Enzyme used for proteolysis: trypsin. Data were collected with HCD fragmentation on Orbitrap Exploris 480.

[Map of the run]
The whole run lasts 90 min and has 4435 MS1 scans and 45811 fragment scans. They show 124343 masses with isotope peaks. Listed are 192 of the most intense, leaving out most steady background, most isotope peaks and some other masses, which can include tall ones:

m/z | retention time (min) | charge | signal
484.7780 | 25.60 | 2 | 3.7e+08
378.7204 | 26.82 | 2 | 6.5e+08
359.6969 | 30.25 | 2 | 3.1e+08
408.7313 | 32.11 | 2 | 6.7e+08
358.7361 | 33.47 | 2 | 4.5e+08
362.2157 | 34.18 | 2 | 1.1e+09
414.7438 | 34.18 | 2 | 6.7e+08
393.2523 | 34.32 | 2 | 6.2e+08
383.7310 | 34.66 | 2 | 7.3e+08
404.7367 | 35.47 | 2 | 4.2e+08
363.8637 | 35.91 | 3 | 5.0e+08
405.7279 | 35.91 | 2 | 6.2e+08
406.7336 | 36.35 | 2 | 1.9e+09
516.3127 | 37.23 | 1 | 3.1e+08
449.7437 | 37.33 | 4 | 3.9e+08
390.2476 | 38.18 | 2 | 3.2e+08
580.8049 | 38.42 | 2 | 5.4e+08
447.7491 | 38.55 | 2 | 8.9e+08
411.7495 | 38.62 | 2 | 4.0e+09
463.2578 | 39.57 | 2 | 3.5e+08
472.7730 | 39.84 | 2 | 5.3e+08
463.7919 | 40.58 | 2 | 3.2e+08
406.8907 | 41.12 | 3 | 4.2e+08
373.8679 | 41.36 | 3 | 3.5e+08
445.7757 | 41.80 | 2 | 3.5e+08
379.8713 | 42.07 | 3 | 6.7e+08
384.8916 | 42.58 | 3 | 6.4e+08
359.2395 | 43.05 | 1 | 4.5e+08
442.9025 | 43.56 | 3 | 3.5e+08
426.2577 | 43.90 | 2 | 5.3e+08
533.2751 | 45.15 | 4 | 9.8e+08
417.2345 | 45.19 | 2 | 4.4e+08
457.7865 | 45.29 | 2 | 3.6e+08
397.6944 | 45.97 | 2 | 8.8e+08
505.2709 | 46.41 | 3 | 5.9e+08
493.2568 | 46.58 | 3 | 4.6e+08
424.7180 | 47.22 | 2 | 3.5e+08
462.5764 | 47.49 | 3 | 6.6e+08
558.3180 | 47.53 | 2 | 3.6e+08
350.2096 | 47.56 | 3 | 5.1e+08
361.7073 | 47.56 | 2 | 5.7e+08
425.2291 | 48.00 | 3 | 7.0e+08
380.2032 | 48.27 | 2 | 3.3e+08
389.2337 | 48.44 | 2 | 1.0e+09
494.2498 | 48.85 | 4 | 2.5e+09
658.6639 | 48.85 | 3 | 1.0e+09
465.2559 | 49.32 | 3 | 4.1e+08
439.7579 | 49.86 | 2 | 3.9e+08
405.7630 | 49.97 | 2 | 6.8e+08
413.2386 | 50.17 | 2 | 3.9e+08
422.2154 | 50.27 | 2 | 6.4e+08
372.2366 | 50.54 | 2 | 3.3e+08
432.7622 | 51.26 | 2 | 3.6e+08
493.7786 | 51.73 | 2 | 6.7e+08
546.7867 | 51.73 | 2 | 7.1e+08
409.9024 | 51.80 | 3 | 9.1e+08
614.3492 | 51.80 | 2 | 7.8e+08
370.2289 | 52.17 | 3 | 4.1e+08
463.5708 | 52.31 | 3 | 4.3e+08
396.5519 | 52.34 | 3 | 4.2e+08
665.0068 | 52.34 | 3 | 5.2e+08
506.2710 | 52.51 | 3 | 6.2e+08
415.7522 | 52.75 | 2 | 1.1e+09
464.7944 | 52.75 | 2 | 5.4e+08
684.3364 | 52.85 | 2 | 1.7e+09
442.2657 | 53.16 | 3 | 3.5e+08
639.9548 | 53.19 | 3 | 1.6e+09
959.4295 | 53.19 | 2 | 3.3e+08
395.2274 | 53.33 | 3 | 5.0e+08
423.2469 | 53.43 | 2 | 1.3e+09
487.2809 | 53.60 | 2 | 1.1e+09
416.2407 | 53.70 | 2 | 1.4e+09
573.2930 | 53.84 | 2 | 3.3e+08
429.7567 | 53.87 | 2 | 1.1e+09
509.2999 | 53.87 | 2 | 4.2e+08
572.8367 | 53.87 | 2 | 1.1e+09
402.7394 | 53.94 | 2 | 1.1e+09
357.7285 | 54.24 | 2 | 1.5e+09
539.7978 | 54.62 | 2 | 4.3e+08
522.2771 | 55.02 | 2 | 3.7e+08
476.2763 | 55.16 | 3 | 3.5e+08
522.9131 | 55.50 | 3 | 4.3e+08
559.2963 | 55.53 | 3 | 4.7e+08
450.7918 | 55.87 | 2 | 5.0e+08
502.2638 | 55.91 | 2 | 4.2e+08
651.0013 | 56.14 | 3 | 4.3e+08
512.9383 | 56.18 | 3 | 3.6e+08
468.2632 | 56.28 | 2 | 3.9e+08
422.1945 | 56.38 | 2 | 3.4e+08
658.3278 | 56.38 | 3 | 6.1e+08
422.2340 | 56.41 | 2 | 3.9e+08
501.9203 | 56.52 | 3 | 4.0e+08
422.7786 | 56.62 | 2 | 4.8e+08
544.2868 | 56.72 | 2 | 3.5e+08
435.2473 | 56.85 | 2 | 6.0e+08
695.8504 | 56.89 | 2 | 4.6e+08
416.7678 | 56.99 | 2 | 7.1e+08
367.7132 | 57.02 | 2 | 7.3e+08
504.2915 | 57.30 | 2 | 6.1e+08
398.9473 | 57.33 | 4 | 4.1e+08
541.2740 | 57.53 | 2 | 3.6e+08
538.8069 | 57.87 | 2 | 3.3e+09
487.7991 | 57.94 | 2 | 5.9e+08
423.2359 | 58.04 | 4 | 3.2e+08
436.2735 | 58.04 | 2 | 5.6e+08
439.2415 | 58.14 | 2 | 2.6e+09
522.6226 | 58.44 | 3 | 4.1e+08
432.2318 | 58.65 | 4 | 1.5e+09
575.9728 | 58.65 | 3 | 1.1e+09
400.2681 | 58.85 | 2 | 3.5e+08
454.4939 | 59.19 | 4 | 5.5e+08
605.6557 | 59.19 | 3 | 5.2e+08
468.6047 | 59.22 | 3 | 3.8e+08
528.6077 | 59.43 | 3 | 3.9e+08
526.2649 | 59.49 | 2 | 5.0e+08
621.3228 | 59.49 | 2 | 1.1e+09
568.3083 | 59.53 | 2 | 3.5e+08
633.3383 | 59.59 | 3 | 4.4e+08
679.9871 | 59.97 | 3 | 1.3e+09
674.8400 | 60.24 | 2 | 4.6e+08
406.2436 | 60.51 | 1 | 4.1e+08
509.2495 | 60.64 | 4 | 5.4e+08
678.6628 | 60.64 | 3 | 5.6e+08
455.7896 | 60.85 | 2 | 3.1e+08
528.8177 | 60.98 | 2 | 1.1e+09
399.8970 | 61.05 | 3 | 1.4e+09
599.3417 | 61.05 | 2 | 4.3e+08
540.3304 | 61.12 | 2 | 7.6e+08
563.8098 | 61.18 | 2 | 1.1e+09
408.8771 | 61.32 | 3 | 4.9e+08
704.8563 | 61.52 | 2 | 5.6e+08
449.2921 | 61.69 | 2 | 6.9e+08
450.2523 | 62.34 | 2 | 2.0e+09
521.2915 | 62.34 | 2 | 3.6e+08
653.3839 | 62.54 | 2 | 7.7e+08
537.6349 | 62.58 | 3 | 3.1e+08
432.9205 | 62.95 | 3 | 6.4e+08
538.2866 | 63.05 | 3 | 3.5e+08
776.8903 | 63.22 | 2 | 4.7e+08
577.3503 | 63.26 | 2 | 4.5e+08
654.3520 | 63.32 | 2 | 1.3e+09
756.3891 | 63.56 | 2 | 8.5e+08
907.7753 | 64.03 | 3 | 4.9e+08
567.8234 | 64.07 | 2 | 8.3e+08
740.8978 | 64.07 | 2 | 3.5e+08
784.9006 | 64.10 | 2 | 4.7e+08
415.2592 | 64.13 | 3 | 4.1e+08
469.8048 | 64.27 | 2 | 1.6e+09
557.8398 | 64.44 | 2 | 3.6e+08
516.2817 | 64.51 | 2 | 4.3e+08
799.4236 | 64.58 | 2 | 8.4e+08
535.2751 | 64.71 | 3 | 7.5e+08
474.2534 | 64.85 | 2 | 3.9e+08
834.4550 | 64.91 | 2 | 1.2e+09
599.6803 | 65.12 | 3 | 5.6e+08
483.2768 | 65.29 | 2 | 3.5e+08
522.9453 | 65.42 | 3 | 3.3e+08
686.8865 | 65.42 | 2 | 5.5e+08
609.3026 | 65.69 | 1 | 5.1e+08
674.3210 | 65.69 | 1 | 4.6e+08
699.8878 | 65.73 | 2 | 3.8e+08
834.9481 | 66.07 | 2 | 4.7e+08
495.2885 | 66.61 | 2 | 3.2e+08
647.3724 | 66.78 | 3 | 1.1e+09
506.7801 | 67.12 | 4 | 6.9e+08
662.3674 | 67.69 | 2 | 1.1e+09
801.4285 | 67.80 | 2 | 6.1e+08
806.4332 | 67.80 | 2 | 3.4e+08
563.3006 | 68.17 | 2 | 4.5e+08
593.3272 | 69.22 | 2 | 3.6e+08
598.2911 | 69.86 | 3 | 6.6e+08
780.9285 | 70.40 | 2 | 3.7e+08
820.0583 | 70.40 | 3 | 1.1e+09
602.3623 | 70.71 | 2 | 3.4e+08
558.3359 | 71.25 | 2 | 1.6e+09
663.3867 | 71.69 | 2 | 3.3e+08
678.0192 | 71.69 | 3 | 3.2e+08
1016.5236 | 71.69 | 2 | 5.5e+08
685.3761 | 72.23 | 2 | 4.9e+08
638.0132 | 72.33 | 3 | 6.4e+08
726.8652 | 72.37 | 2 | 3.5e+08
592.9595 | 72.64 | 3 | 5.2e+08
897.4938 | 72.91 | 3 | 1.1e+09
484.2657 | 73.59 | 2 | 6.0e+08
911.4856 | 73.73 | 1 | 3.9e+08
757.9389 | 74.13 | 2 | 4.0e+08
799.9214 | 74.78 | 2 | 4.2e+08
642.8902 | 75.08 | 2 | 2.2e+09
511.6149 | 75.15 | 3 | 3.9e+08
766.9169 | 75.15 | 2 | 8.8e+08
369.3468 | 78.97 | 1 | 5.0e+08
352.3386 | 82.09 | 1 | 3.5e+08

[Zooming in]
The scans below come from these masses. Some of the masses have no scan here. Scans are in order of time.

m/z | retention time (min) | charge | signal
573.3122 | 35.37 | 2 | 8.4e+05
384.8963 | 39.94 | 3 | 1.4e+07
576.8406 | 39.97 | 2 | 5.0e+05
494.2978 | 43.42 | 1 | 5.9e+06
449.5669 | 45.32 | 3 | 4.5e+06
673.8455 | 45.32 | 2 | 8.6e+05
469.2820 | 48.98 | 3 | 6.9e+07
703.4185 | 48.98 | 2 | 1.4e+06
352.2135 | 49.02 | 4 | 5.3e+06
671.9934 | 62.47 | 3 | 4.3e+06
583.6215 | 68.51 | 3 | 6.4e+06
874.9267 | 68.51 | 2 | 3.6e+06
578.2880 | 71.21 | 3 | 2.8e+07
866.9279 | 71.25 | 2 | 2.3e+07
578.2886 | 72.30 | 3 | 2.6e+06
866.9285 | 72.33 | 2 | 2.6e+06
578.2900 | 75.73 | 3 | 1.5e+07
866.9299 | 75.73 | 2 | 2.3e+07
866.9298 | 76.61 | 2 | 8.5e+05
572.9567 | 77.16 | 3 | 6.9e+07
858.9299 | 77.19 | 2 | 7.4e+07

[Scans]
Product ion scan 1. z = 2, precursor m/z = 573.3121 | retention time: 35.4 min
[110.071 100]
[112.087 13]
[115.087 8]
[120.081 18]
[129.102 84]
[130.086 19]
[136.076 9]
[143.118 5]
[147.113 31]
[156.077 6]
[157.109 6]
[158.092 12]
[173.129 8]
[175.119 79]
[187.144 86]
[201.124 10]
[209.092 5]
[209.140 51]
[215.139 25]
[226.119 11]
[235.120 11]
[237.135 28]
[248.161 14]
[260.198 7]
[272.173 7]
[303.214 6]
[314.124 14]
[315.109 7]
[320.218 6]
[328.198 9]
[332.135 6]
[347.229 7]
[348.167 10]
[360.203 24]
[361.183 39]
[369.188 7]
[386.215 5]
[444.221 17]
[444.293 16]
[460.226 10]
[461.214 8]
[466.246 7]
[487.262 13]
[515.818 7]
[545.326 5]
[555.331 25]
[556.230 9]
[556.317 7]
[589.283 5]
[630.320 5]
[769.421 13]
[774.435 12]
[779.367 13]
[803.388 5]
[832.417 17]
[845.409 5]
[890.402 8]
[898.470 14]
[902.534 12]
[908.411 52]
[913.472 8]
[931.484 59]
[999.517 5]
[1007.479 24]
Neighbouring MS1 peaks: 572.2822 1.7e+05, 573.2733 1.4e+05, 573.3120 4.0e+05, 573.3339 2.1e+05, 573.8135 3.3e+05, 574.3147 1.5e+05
Sequences that fit: {"KDKPSDQVTK": "low, 55%", "none of these": "low, 45%"}
Matched peaks:
147.113 y1 +K
248.161 y2 +T
347.229 y3 +V
556.317 b5
898.470 b8 +DQV
999.517 b9 +T
129.102 y1-H2O
130.086 y1-NH3
226.119 b2-H2O

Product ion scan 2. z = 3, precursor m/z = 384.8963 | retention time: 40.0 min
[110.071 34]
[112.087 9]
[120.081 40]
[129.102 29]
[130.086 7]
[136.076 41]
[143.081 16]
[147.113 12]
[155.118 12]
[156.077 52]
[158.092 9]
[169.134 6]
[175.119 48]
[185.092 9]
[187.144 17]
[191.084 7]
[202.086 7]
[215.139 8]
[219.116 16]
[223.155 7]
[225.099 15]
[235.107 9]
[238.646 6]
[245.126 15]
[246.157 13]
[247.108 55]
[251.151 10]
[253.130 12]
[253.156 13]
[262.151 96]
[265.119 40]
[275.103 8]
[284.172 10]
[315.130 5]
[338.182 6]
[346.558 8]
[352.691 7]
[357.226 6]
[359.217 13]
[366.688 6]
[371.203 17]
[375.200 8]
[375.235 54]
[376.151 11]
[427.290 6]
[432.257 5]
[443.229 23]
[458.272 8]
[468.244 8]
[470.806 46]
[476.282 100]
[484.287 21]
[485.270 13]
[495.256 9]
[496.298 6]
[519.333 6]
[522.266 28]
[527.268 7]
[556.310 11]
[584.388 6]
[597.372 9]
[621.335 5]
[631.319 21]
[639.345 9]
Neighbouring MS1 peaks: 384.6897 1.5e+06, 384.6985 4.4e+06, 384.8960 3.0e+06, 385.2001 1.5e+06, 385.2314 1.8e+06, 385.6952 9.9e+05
Sequences that fit: {"KINEALLSHK": "fairly high, 90%"}
Matched peaks:
147.113 y1 +K
284.172 y2 +H
371.203 y3 +S
484.287 y4 +L
597.372 y5 +L
485.270 b4
556.310 b5 +A
129.102 y1-H2O
130.086 y1-NH3
468.244 b4-NH3
110.071 imm H

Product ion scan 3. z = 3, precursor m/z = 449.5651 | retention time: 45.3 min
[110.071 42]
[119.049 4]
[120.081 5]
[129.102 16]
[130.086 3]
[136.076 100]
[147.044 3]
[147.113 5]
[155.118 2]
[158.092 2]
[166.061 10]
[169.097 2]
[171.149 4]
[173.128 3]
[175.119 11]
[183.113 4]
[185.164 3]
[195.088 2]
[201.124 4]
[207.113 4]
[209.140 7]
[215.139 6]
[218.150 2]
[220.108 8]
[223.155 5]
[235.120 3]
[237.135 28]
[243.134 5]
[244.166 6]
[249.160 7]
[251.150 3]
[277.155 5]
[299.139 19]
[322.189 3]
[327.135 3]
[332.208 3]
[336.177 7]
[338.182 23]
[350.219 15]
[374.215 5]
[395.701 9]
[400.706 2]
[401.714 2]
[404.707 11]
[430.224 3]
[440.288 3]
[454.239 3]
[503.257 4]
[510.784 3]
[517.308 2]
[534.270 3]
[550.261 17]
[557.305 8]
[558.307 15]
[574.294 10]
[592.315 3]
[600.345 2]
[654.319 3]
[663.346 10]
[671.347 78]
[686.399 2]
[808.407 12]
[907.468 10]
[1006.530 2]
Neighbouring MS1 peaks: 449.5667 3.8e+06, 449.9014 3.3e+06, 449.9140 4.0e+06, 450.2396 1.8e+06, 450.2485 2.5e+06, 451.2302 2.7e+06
Sequences that fit: {"YYIVHPAEAQR": "high, 99%"}
Matched peaks:
175.119 y1 +R
374.215 y3 +AQ
503.257 y4 +E
574.294 y5 +A
671.347 y6 +P
336.177 y6(2+)
808.407 y7 +H
404.707 y7(2+)
907.468 y8 +V
454.239 y8(2+)
510.784 y9(2+) +I
592.315 y10(2+) +Y
327.135 b2 +YY
158.092 y1-NH3
654.319 y6-NH3
395.701 y7-H2O(2+)
299.139 a2
169.097 int(PA)
209.140 int(VH-CO)
235.120 int(HP)
237.135 int(VH)
249.160 int(YI-CO)
277.155 int(YI)
350.219 int(IVH)
110.071 imm H
136.076 imm Y

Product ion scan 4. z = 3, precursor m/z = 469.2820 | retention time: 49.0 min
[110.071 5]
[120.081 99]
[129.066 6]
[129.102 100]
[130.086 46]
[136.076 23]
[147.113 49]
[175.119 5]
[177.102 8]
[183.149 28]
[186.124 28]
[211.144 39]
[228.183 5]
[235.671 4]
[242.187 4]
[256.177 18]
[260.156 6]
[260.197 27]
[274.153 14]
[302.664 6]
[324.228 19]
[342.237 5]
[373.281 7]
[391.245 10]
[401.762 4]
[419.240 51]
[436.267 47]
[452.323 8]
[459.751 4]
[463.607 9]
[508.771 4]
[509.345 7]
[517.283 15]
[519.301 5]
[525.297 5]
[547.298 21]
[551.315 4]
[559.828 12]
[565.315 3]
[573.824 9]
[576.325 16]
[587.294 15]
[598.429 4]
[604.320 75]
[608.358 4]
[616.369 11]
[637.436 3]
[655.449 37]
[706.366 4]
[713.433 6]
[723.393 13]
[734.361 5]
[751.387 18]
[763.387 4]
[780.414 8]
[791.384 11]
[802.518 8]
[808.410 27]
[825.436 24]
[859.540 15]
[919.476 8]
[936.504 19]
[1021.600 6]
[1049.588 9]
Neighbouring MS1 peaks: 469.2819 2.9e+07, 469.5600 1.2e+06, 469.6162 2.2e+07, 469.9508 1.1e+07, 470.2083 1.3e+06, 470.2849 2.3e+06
Sequences that fit: {"RVYQGFGKPLLK": "high, 99%"}
Matched peaks:
147.113 y1 +K
260.197 y2 +L
373.281 y3 +L
235.671 y4(2+) +P
598.429 y5 +K
655.449 y6 +G
802.518 y7 +F
401.762 y7(2+)
859.540 y8 +G
256.177 b2 +RV
419.240 b3 +Y
547.298 b4 +Q
274.153 b4(2+)
604.320 b5 +G
302.664 b5(2+)
751.387 b6 +F
808.410 b7 +G
936.504 b8 +K
517.283 b9(2+) +P
573.824 b10(2+) +L
129.102 y1-H2O
130.086 y1-NH3
242.187 y2-H2O
452.323 y4-H2O
120.081 b2-NH3(2+)
587.294 b5-NH3
734.361 b6-NH3
791.384 b7-NH3
919.476 b8-NH3
459.751 b8-H2O(2+)
508.771 b9-NH3(2+)
565.315 b10-NH3(2+)
228.183 a2
391.245 a3
519.301 a4
576.325 a5
723.393 a6
780.414 a7
463.607 prec-NH3(3+)
183.149 int(PL-CO)
186.124 int(GK)
211.144 int(PL)
324.228 int(PLL)
136.076 imm Y

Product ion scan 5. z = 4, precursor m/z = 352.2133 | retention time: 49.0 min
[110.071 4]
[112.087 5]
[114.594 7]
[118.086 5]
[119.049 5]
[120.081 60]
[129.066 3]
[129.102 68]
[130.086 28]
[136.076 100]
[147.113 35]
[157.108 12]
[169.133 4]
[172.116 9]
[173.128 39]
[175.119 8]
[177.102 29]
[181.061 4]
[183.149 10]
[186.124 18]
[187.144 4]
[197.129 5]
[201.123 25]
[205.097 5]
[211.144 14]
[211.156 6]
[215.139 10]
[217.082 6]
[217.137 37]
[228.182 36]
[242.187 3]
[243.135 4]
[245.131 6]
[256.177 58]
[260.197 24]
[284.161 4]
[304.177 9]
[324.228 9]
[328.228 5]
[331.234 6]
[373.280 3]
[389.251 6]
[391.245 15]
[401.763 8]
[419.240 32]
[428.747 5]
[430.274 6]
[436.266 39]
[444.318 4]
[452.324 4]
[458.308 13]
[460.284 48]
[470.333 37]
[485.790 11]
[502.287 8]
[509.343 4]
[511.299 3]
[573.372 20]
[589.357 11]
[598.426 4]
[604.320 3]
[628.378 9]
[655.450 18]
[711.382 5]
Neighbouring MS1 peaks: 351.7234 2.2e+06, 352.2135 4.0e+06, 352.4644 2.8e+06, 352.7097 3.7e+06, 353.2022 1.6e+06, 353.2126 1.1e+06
The same neutral mass as scan 4, in a different charge state and at about the same time. Shared peaks include that scan's b3, b5, y1, y2, y3, y5, y6 and y7(2+).
Sequences that fit: {"RVYQGFGKPLLK": "high, 99%"}
Matched peaks:
147.113 y1 +K
260.197 y2 +L
373.280 y3 +L
187.144 y3(2+)
470.333 y4 +P
598.426 y5 +K
655.450 y6 +G
328.228 y6(2+)
401.763 y7(2+) +F
430.274 y8(2+) +G
256.177 b2 +RV
419.240 b3 +Y
604.320 b5 +QG
129.102 y1-H2O
130.086 y1-NH3
242.187 y2-H2O
452.324 y4-H2O
485.790 y9-NH3(2+)
120.081 b2-NH3(2+)
228.182 a2
391.245 a3
177.102 int(GF-CO)
183.149 int(PL-CO)
186.124 int(GK)
205.097 int(GF)
211.144 int(PL)
324.228 int(PLL)
112.087 imm R-NH3
136.076 imm Y

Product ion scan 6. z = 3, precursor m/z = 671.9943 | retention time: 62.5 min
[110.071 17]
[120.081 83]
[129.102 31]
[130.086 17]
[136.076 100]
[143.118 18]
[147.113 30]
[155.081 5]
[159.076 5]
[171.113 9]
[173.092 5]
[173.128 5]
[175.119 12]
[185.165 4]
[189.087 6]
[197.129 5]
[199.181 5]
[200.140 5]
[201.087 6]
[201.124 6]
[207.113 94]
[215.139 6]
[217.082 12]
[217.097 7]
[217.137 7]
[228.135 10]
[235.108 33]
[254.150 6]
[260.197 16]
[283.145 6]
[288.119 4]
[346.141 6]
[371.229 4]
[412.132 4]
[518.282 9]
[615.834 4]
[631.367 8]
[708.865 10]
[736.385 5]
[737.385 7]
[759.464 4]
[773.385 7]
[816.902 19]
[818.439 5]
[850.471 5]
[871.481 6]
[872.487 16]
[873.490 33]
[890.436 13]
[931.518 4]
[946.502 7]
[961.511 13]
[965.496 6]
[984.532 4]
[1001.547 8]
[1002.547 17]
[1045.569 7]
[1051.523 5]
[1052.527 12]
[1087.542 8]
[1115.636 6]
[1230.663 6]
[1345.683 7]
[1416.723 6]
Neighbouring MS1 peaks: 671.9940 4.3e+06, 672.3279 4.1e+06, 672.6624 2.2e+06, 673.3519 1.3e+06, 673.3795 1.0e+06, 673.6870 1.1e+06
Sequences that fit: {"AYFSEADDLENKIEEIK": "high, 99%"}
Matched peaks:
147.113 y1 +K
260.197 y2 +I
518.282 y4 +EE
631.367 y5 +I
759.464 y6 +K
1002.547 y8 +EN
1115.636 y9 +L
1230.663 y10 +D
615.834 y10(2+)
1345.683 y11 +D
1416.723 y12 +A
708.865 y12(2+)
773.385 y13(2+) +E
816.902 y14(2+) +S
890.436 y15(2+) +F
235.108 b2 +AY
129.102 y1-H2O
130.086 y1-NH3
371.229 y3-H2O
984.532 y8-H2O
217.097 b2-H2O
207.113 a2
173.092 int(EA-CO)
189.087 int(SE-CO)
201.087 int(EA)
217.082 int(SE)
288.119 int(SEA)
120.081 imm F
136.076 imm Y

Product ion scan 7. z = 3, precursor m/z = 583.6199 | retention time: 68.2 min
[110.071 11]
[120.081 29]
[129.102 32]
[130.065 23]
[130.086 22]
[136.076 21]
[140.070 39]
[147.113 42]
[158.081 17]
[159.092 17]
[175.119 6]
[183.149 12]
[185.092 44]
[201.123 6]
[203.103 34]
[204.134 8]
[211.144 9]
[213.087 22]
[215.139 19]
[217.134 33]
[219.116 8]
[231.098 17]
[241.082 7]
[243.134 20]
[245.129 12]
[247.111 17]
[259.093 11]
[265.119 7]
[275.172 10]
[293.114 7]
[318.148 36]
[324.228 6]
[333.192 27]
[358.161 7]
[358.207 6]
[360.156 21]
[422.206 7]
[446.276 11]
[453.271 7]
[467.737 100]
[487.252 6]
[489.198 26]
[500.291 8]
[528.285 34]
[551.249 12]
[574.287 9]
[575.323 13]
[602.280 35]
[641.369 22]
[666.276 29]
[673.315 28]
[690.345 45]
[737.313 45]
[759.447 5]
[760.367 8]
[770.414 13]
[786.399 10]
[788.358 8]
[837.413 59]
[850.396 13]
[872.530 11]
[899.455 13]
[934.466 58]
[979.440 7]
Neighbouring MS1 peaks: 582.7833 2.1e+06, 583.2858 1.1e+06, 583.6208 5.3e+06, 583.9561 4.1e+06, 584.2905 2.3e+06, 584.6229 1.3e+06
Sequences that fit: {"M[+15.9949]VAPIIEELADEM[+15.9949]AGK": "high, 99%"}
Matched peaks:
147.113 y1 +K
204.134 y2 +G
275.172 y3 +A
422.206 y4 +M[+15.9949]
551.249 y5 +E
666.276 y6 +D
737.313 y7 +A
850.396 y8 +L
979.440 y9 +E
247.111 b2 +M[+15.9949]V
318.148 b3 +A
528.285 b5 +PI
641.369 b6 +I
770.414 b7 +E
899.455 b8 +E
129.102 y1-H2O
130.086 y1-NH3
358.207 y4-CH4SO
487.252 y5-CH4SO
673.315 y7-CH4SO
360.156 y7-H2O(2+)
786.399 y8-CH4SO
602.280 y11-H2O(2+)
219.116 a2
500.291 a5
324.228 int(PII)
453.271 int(PIIE)

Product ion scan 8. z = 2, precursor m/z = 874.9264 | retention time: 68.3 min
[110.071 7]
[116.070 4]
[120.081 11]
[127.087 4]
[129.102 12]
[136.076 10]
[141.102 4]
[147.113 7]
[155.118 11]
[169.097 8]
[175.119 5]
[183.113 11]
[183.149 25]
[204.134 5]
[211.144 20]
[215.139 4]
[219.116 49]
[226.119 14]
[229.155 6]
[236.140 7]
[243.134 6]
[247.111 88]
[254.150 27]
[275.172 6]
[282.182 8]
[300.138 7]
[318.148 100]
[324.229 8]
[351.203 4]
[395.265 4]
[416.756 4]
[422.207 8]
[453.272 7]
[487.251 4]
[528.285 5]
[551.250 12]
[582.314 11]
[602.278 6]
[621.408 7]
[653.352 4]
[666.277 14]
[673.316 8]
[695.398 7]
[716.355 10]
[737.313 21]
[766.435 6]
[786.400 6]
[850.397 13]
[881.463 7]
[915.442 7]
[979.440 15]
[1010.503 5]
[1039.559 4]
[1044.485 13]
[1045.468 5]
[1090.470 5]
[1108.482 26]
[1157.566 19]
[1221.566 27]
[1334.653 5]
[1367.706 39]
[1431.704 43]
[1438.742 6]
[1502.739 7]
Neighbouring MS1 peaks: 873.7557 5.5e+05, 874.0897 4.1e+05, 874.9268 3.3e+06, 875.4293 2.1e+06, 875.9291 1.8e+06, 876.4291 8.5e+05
Same neutral mass as scan 7, at another charge and at about the same time. The peaks in common include that scan's y2, y3, y4, y5, y6, y7, y8 and y9.
Sequences that fit: {"M[+15.9949]VAPIIEELADEM[+15.9949]AGK": "high, 99%"}
Matched peaks:
147.113 y1 +K
204.134 y2 +G
275.172 y3 +A
422.207 y4 +M[+15.9949]
551.250 y5 +E
666.277 y6 +D
737.313 y7 +A
850.397 y8 +L
979.440 y9 +E
1108.482 y10 +E
1221.566 y11 +I
1334.653 y12 +I
1431.704 y13 +P
716.355 y13(2+)
1502.739 y14 +A
247.111 b2 +M[+15.9949]V
318.148 b3 +A
528.285 b5 +PI
129.102 y1-H2O
487.251 y5-CH4SO
673.316 y7-CH4SO
786.400 y8-CH4SO
915.442 y9-CH4SO
1044.485 y10-CH4SO
1090.470 y10-H2O
1157.566 y11-CH4SO
602.278 y11-H2O(2+)
1367.706 y13-CH4SO
1438.742 y14-CH4SO
183.113 b2-CH4SO
254.150 b3-CH4SO
300.138 b3-H2O
351.203 b4-CH4SO
219.116 a2
141.102 int(AP-CO)
169.097 int(AP)
183.149 int(PI-CO)
211.144 int(PI)
215.139 int(IE-CO)
243.134 int(IE)
282.182 int(API)
324.229 int(PII)
395.265 int(APII)
453.272 int(PIIE)
582.314 int(PIIEE)
695.398 int(PIIEEL)

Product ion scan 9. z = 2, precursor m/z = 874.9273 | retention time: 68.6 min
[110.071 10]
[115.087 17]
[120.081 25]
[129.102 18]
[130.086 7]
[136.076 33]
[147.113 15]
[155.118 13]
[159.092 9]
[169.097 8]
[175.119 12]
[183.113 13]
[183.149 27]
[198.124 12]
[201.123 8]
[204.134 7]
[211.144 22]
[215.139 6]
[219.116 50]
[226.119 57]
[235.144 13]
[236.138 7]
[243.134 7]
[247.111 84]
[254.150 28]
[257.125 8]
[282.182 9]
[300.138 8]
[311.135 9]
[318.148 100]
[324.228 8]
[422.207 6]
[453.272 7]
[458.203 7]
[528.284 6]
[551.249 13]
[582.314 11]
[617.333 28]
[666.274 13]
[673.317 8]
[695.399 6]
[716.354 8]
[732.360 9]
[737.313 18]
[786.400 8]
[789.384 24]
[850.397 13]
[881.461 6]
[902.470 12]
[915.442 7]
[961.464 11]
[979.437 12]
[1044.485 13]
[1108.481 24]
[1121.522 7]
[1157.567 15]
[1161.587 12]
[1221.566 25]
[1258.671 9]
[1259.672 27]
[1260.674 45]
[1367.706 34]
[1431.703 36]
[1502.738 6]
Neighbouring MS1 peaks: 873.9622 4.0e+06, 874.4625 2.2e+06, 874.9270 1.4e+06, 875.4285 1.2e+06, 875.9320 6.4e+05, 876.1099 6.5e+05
Same precursor as scan 8 and at about the same time. Shared peaks include scan 8's y7, y8, y9, y10, y11, y13, y13(2+) and y14.
Sequences that fit: {"M[+15.9949]VAPIIEELADEM[+15.9949]AGK": "high, 99%"}
Matched peaks:
147.113 y1 +K
204.134 y2 +G
422.207 y4 +M[+15.9949]A
551.249 y5 +E
666.274 y6 +D
737.313 y7 +A
850.397 y8 +L
979.437 y9 +E
1108.481 y10 +E
1221.566 y11 +I
1431.703 y13 +PI
716.354 y13(2+)
1502.738 y14 +A
247.111 b2 +M[+15.9949]V
318.148 b3 +A
528.284 b5 +PI
129.102 y1-H2O
130.086 y1-NH3
673.317 y7-CH4SO
786.400 y8-CH4SO
915.442 y9-CH4SO
1044.485 y10-CH4SO
1157.567 y11-CH4SO
1367.706 y13-CH4SO
183.113 b2-CH4SO
254.150 b3-CH4SO
300.138 b3-H2O
219.116 a2
169.097 int(AP)
183.149 int(PI-CO)
211.144 int(PI)
215.139 int(IE-CO)
243.134 int(IE)
282.182 int(API)
324.228 int(PII)
453.272 int(PIIE)
582.314 int(PIIEE)
695.399 int(PIIEEL)
Likely also present: QGAAFLSIAASDPELMK, charge 2, m/z 874.95; its peaks: b3 257.125, y5 617.333, y6 732.360, y9 961.464, y11 1161.587

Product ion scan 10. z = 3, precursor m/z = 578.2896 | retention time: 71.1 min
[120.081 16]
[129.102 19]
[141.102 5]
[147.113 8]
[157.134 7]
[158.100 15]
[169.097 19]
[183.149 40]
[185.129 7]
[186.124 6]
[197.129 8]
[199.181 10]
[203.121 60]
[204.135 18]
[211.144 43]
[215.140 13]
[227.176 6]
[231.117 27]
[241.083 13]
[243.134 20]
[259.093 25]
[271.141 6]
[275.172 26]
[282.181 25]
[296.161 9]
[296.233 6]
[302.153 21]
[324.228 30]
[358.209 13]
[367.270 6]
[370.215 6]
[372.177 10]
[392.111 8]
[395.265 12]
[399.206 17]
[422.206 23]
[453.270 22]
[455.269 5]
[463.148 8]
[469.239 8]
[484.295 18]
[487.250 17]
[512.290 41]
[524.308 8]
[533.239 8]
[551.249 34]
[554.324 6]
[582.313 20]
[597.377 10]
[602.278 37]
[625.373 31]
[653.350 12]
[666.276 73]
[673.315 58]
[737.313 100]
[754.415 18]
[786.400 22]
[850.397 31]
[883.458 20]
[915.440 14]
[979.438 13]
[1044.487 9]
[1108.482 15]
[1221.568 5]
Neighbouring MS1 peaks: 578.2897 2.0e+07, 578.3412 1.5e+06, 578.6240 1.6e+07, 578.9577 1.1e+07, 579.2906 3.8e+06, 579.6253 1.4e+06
Relative to scan 7, this peptide measures about 15.99 Da lighter. Recurring here: scan 7's y2, y3, y4, y5, y6, y7, y8 and y9. Moved by the same mass: that scan's b2 to 231.117, b3 to 302.153, b5 to 512.290, b6 to 625.373, b7 to 754.415.
Sequences that fit: {"MVAPIIEELADEM[+15.9949]AGK": "high, 99%"}
Matched peaks:
147.113 y1 +K
204.135 y2 +G
275.172 y3 +A
422.206 y4 +M[+15.9949]
551.249 y5 +E
666.276 y6 +D
737.313 y7 +A
850.397 y8 +L
979.438 y9 +E
1108.482 y10 +E
1221.568 y11 +I
231.117 b2 +MV
302.153 b3 +A
399.206 b4 +P
512.290 b5 +I
625.373 b6 +I
754.415 b7 +E
883.458 b8 +E
129.102 y1-H2O
186.124 y2-H2O
358.209 y4-CH4SO
487.250 y5-CH4SO
533.239 y5-H2O
673.315 y7-CH4SO
786.400 y8-CH4SO
915.440 y9-CH4SO
1044.487 y10-CH4SO
602.278 y11-H2O(2+)
203.121 a2
484.295 a5
597.377 a6
141.102 int(AP-CO)
157.134 int(LA-CO)
169.097 int(AP)
183.149 int(PI-CO)
185.129 int(LA)
199.181 int(II-CO)
211.144 int(PI)
215.140 int(IE-CO)
227.176 int(II)
241.083 int(EE-H2O)
243.134 int(IE)
259.093 int(EE)
282.181 int(API)
324.228 int(PII)
372.177 int(IEE)
392.111 int(DEM[+15.9949])
395.265 int(APII)
453.270 int(PIIE)
463.148 int(ADEM[+15.9949])
582.313 int(PIIEE)

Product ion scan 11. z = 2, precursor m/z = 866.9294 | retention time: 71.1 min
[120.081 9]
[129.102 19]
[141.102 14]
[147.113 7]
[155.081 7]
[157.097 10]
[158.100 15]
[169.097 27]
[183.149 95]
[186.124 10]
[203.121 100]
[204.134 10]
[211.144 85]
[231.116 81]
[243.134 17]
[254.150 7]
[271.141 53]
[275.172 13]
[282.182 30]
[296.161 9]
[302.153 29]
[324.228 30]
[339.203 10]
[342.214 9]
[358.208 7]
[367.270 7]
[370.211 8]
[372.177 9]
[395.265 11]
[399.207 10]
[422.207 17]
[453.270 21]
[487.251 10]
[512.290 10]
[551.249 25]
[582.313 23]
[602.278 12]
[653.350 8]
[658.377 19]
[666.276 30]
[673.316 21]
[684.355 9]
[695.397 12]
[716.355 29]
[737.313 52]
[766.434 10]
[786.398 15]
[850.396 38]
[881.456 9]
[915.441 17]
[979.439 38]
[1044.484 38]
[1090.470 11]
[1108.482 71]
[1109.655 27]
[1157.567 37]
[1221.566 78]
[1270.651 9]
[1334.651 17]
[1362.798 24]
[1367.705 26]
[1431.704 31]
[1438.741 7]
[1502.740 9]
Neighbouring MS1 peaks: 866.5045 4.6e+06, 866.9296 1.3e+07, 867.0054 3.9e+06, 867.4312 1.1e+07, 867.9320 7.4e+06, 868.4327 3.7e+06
Same neutral mass as scan 10, at another charge and at about the same time. Recurring here: that scan's y4, y5, y6, y7, y8, y9, y10 and y11.
Sequences that fit: {"MVAPIIEELADEM[+15.9949]AGK": "high, 99%"}
Matched peaks:
147.113 y1 +K
204.134 y2 +G
275.172 y3 +A
422.207 y4 +M[+15.9949]
551.249 y5 +E
666.276 y6 +D
737.313 y7 +A
850.396 y8 +L
979.439 y9 +E
1108.482 y10 +E
1221.566 y11 +I
1334.651 y12 +I
1431.704 y13 +P
716.355 y13(2+)
1502.740 y14 +A
231.116 b2 +MV
302.153 b3 +A
399.207 b4 +P
512.290 b5 +I
129.102 y1-H2O
186.124 y2-H2O
358.208 y4-CH4SO
487.251 y5-CH4SO
673.316 y7-CH4SO
786.398 y8-CH4SO
915.441 y9-CH4SO
1044.484 y10-CH4SO
1090.470 y10-H2O
1157.567 y11-CH4SO
602.278 y11-H2O(2+)
1270.651 y12-CH4SO
1367.705 y13-CH4SO
684.355 y13-CH4SO(2+)
1438.741 y14-CH4SO
203.121 a2
141.102 int(AP-CO)
169.097 int(AP)
183.149 int(PI-CO)
211.144 int(PI)
243.134 int(IE)
282.182 int(API)
324.228 int(PII)
372.177 int(IEE)
395.265 int(APII)
453.270 int(PIIE)
582.313 int(PIIEE)
695.397 int(PIIEEL)
Likely also present: GVNVPGVPIQLPAITEK, charge 2, m/z 866.50; its peaks: b2 157.097, b3 271.141, b4 370.211, y6 658.377, y10 1109.655, y13 1362.798

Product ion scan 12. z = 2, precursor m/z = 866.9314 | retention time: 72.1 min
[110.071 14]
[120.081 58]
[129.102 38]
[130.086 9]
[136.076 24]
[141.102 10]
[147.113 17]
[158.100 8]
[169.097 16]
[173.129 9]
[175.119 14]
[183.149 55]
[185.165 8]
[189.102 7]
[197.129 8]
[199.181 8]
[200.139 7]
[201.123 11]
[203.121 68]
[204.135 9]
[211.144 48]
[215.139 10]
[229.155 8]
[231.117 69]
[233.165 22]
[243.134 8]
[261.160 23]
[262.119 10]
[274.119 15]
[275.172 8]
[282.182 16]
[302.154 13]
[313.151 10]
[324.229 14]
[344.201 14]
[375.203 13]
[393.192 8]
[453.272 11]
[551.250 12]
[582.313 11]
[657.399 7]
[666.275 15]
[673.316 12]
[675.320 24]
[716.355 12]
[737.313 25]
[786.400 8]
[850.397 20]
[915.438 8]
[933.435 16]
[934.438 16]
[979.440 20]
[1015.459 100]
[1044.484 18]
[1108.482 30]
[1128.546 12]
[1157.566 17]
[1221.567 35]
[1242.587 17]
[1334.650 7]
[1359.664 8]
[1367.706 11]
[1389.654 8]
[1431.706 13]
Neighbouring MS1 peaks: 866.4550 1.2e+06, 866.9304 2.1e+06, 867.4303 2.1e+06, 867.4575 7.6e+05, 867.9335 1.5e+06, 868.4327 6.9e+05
Same neutral mass as scan 10, at another charge. Recurring here: that scan's y3, y5, y6, y7, y8, y9, y10 and y11.
Sequences that fit: {"MVAPIIEELADEM[+15.9949]AGK": "high, 99%"}
Matched peaks:
147.113 y1 +K
204.135 y2 +G
275.172 y3 +A
551.250 y5 +EM[+15.9949]
666.275 y6 +D
737.313 y7 +A
850.397 y8 +L
979.440 y9 +E
1108.482 y10 +E
1221.567 y11 +I
1334.650 y12 +I
1431.706 y13 +P
716.355 y13(2+)
231.117 b2 +MV
302.154 b3 +A
129.102 y1-H2O
130.086 y1-NH3
673.316 y7-CH4SO
786.400 y8-CH4SO
915.438 y9-CH4SO
1044.484 y10-CH4SO
1157.566 y11-CH4SO
1367.706 y13-CH4SO
203.121 a2
282.182 int(API)
324.229 int(PII)
453.272 int(PIIE)
582.313 int(PIIEE)

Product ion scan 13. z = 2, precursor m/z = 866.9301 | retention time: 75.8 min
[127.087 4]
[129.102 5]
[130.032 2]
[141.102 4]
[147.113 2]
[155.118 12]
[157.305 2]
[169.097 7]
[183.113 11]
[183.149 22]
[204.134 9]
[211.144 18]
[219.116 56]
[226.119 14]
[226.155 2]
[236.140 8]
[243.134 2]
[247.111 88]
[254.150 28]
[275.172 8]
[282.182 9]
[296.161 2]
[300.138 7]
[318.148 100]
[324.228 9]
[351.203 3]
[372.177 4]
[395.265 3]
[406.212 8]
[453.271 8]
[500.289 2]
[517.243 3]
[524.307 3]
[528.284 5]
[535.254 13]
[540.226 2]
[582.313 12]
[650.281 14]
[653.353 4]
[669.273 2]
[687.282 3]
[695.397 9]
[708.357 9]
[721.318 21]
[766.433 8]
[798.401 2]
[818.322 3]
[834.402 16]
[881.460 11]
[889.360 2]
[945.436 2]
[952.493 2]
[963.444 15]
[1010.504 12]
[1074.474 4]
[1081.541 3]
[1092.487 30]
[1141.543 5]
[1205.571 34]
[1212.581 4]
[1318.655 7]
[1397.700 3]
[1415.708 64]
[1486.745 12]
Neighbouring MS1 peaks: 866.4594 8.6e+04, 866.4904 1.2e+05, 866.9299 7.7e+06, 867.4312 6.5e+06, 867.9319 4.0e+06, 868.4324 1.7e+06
Same neutral mass as scan 10, in a different charge state, but 5 min later. A modification may sit on another residue here, which would move the fragments between the two sites. The peaks in common include scan 10's y1, y2 and y3.
Sequences that fit: {"M[+15.9949]VAPIIEELADEMAGK": "high, 99%"}
Matched peaks:
147.113 y1 +K
204.134 y2 +G
275.172 y3 +A
406.212 y4 +M
535.254 y5 +E
650.281 y6 +D
721.318 y7 +A
834.402 y8 +L
963.444 y9 +E
1092.487 y10 +E
1205.571 y11 +I
1318.655 y12 +I
1415.708 y13 +P
708.357 y13(2+)
1486.745 y14 +A
247.111 b2 +M[+15.9949]V
318.148 b3 +A
528.284 b5 +PI
129.102 y1-H2O
517.243 y5-H2O
945.436 y9-H2O
1074.474 y10-H2O
1397.700 y13-H2O
183.113 b2-CH4SO
254.150 b3-CH4SO
300.138 b3-H2O
351.203 b4-CH4SO
219.116 a2
500.289 a5
141.102 int(AP-CO)
169.097 int(AP)
183.149 int(PI-CO)
211.144 int(PI)
243.134 int(IE)
282.182 int(API)
324.228 int(PII)
372.177 int(IEE)
395.265 int(APII)
453.271 int(PIIE)
582.313 int(PIIEE)
695.397 int(PIIEEL)

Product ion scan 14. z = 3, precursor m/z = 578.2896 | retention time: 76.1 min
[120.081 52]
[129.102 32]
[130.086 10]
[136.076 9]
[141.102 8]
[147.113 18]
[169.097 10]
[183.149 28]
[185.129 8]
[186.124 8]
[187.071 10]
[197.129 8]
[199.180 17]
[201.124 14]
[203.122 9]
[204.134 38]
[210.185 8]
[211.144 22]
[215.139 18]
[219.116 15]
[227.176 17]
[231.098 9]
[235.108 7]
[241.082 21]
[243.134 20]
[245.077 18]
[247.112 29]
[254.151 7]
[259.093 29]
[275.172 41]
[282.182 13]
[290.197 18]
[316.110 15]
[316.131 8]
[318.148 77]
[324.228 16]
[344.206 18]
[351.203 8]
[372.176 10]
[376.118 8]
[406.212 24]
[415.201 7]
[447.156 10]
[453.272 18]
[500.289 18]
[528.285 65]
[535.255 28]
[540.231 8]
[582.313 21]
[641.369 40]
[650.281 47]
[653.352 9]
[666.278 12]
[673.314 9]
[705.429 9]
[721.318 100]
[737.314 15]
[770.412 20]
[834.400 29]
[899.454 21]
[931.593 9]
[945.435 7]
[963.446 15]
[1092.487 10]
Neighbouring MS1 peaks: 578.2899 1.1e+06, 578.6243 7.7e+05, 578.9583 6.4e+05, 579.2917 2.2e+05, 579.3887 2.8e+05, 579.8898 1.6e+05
Same precursor as scan 10, but 5 min later. A modification may sit on another residue here, which would move the fragments between the two sites. Recurring here: scan 10's y1, y2 and y3.
Sequences that fit: {"M[+15.9949]VAPIIEELADEMAGK": "high, 99%"}
Matched peaks:
147.113 y1 +K
204.134 y2 +G
275.172 y3 +A
406.212 y4 +M
535.255 y5 +E
650.281 y6 +D
721.318 y7 +A
834.400 y8 +L
963.446 y9 +E
1092.487 y10 +E
247.112 b2 +M[+15.9949]V
318.148 b3 +A
415.201 b4 +P
528.285 b5 +I
641.369 b6 +I
770.412 b7 +E
899.454 b8 +E
129.102 y1-H2O
130.086 y1-NH3
186.124 y2-H2O
945.435 y9-H2O
254.151 b3-CH4SO
351.203 b4-CH4SO
219.116 a2
500.289 a5
141.102 int(AP-CO)
169.097 int(AP)
183.149 int(PI-CO)
185.129 int(LA)
187.071 int(AD)
199.180 int(II-CO)
211.144 int(PI)
215.139 int(IE-CO)
227.176 int(II)
231.098 int(EE-CO)
241.082 int(EE-H2O)
243.134 int(IE)
245.077 int(DE)
259.093 int(EE)
282.182 int(API)
324.228 int(PII)
372.176 int(IEE)
376.118 int(DEM)
447.156 int(ADEM)
453.272 int(PIIE)
582.313 int(PIIEE)

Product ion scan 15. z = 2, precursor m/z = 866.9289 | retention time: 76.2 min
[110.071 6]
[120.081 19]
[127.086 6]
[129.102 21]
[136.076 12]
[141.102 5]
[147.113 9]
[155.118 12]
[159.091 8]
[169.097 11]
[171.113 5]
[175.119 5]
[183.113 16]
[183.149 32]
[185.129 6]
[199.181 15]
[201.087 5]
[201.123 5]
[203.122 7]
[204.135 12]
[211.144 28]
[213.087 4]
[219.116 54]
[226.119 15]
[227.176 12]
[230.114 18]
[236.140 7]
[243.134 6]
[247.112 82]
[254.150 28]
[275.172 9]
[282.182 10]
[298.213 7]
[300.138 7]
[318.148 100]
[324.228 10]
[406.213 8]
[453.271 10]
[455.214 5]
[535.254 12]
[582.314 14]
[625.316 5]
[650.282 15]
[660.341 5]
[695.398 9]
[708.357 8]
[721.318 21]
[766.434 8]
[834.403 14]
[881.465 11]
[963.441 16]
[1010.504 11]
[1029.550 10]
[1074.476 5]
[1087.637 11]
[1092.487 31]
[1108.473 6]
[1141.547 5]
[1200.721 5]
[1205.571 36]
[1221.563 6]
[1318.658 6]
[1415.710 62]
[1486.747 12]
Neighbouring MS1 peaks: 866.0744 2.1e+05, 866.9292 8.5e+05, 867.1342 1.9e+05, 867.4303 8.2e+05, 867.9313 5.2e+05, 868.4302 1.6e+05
The same precursor as scan 11, but 5 min later. A modification may sit on another residue here, which would move the fragments between the two sites. The peaks in common include scan 11's y1, y2 and y3.
Sequences that fit: {"M[+15.9949]VAPIIEELADEMAGK": "high, 99%"}
Matched peaks:
147.113 y1 +K
204.135 y2 +G
275.172 y3 +A
406.213 y4 +M
535.254 y5 +E
650.282 y6 +D
721.318 y7 +A
834.403 y8 +L
963.441 y9 +E
1092.487 y10 +E
1205.571 y11 +I
1318.658 y12 +I
1415.710 y13 +P
708.357 y13(2+)
1486.747 y14 +A
247.112 b2 +M[+15.9949]V
318.148 b3 +A
129.102 y1-H2O
1074.476 y10-H2O
183.113 b2-CH4SO
254.150 b3-CH4SO
300.138 b3-H2O
219.116 a2
141.102 int(AP-CO)
169.097 int(AP)
171.113 int(VA)
183.149 int(PI-CO)
185.129 int(LA)
199.181 int(II-CO)
211.144 int(PI)
227.176 int(II)
243.134 int(IE)
282.182 int(API)
324.228 int(PII)
453.271 int(PIIE)
582.314 int(PIIEE)
695.398 int(PIIEEL)

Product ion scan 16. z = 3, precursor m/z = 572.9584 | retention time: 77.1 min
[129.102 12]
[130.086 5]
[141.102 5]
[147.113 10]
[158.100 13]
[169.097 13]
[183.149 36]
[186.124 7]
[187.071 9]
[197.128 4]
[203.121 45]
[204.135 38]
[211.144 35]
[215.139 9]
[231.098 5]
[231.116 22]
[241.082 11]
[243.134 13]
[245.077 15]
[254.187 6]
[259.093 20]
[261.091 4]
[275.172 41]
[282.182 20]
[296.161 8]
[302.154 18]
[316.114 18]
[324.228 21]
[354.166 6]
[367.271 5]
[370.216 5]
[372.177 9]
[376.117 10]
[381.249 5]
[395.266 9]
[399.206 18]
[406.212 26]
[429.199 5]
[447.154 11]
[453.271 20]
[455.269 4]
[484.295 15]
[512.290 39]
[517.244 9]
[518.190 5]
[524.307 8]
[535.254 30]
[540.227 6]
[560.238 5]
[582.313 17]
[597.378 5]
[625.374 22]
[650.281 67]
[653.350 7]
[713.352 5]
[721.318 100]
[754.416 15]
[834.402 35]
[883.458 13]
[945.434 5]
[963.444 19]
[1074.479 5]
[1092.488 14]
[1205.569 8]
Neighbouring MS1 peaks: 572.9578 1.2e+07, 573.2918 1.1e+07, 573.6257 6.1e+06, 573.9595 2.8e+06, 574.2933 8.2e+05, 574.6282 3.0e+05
Relative to scan 15, the neutral mass is about 15.99 Da lighter. Recurring here: scan 15's y4, y5, y6, y7, y8, y9, y10 and y11. Shifted by that mass: that scan's b2 to 231.116, b3 to 302.154.
Sequences that fit: {"MVAPIIEELADEMAGK": "high, 99%"}
Matched peaks:
147.113 y1 +K
204.135 y2 +G
275.172 y3 +A
406.212 y4 +M
535.254 y5 +E
650.281 y6 +D
721.318 y7 +A
834.402 y8 +L
963.444 y9 +E
1092.488 y10 +E
1205.569 y11 +I
231.116 b2 +MV
302.154 b3 +A
399.206 b4 +P
512.290 b5 +I
625.374 b6 +I
754.416 b7 +E
883.458 b8 +E
129.102 y1-H2O
130.086 y1-NH3
186.124 y2-H2O
517.244 y5-H2O
945.434 y9-H2O
1074.479 y10-H2O
203.121 a2
484.295 a5
597.378 a6
141.102 int(AP-CO)
169.097 int(AP)
183.149 int(PI-CO)
187.071 int(AD)
211.144 int(PI)
215.139 int(IE-CO)
231.098 int(EE-CO)
241.082 int(EE-H2O)
243.134 int(IE)
245.077 int(DE)
259.093 int(EE)
261.091 int(EM)
282.182 int(API)
316.114 int(ADE)
324.228 int(PII)
354.166 int(IEE-H2O)
372.177 int(IEE)
376.117 int(DEM)
381.249 int(VAPI)
395.266 int(APII)
429.199 int(ELAD)
447.154 int(ADEM)
453.271 int(PIIE)
582.313 int(PIIEE)

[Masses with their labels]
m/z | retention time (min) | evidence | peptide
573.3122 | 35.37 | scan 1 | KDKPSDQVTK (uncertain)
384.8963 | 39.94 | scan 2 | KINEALLSHK
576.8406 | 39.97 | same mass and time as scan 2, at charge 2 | KINEALLSHK
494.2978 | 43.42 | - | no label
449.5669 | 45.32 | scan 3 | YYIVHPAEAQR
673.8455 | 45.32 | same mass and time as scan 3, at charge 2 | YYIVHPAEAQR
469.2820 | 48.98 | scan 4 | RVYQGFGKPLLK
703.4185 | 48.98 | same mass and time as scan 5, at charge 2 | RVYQGFGKPLLK
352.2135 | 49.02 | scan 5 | RVYQGFGKPLLK
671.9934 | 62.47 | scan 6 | AYFSEADDLENKIEEIK
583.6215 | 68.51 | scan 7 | M[+15.9949]VAPIIEELADEM[+15.9949]AGK
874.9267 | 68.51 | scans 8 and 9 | M[+15.9949]VAPIIEELADEM[+15.9949]AGK
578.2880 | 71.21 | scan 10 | MVAPIIEELADEM[+15.9949]AGK
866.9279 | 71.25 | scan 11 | MVAPIIEELADEM[+15.9949]AGK
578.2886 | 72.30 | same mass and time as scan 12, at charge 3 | MVAPIIEELADEM[+15.9949]AGK
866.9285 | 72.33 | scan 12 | MVAPIIEELADEM[+15.9949]AGK
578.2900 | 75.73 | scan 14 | M[+15.9949]VAPIIEELADEMAGK
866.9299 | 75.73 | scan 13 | M[+15.9949]VAPIIEELADEMAGK
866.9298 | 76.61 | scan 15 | M[+15.9949]VAPIIEELADEMAGK
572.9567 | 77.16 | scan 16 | MVAPIIEELADEMAGK
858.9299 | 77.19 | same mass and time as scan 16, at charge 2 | MVAPIIEELADEMAGK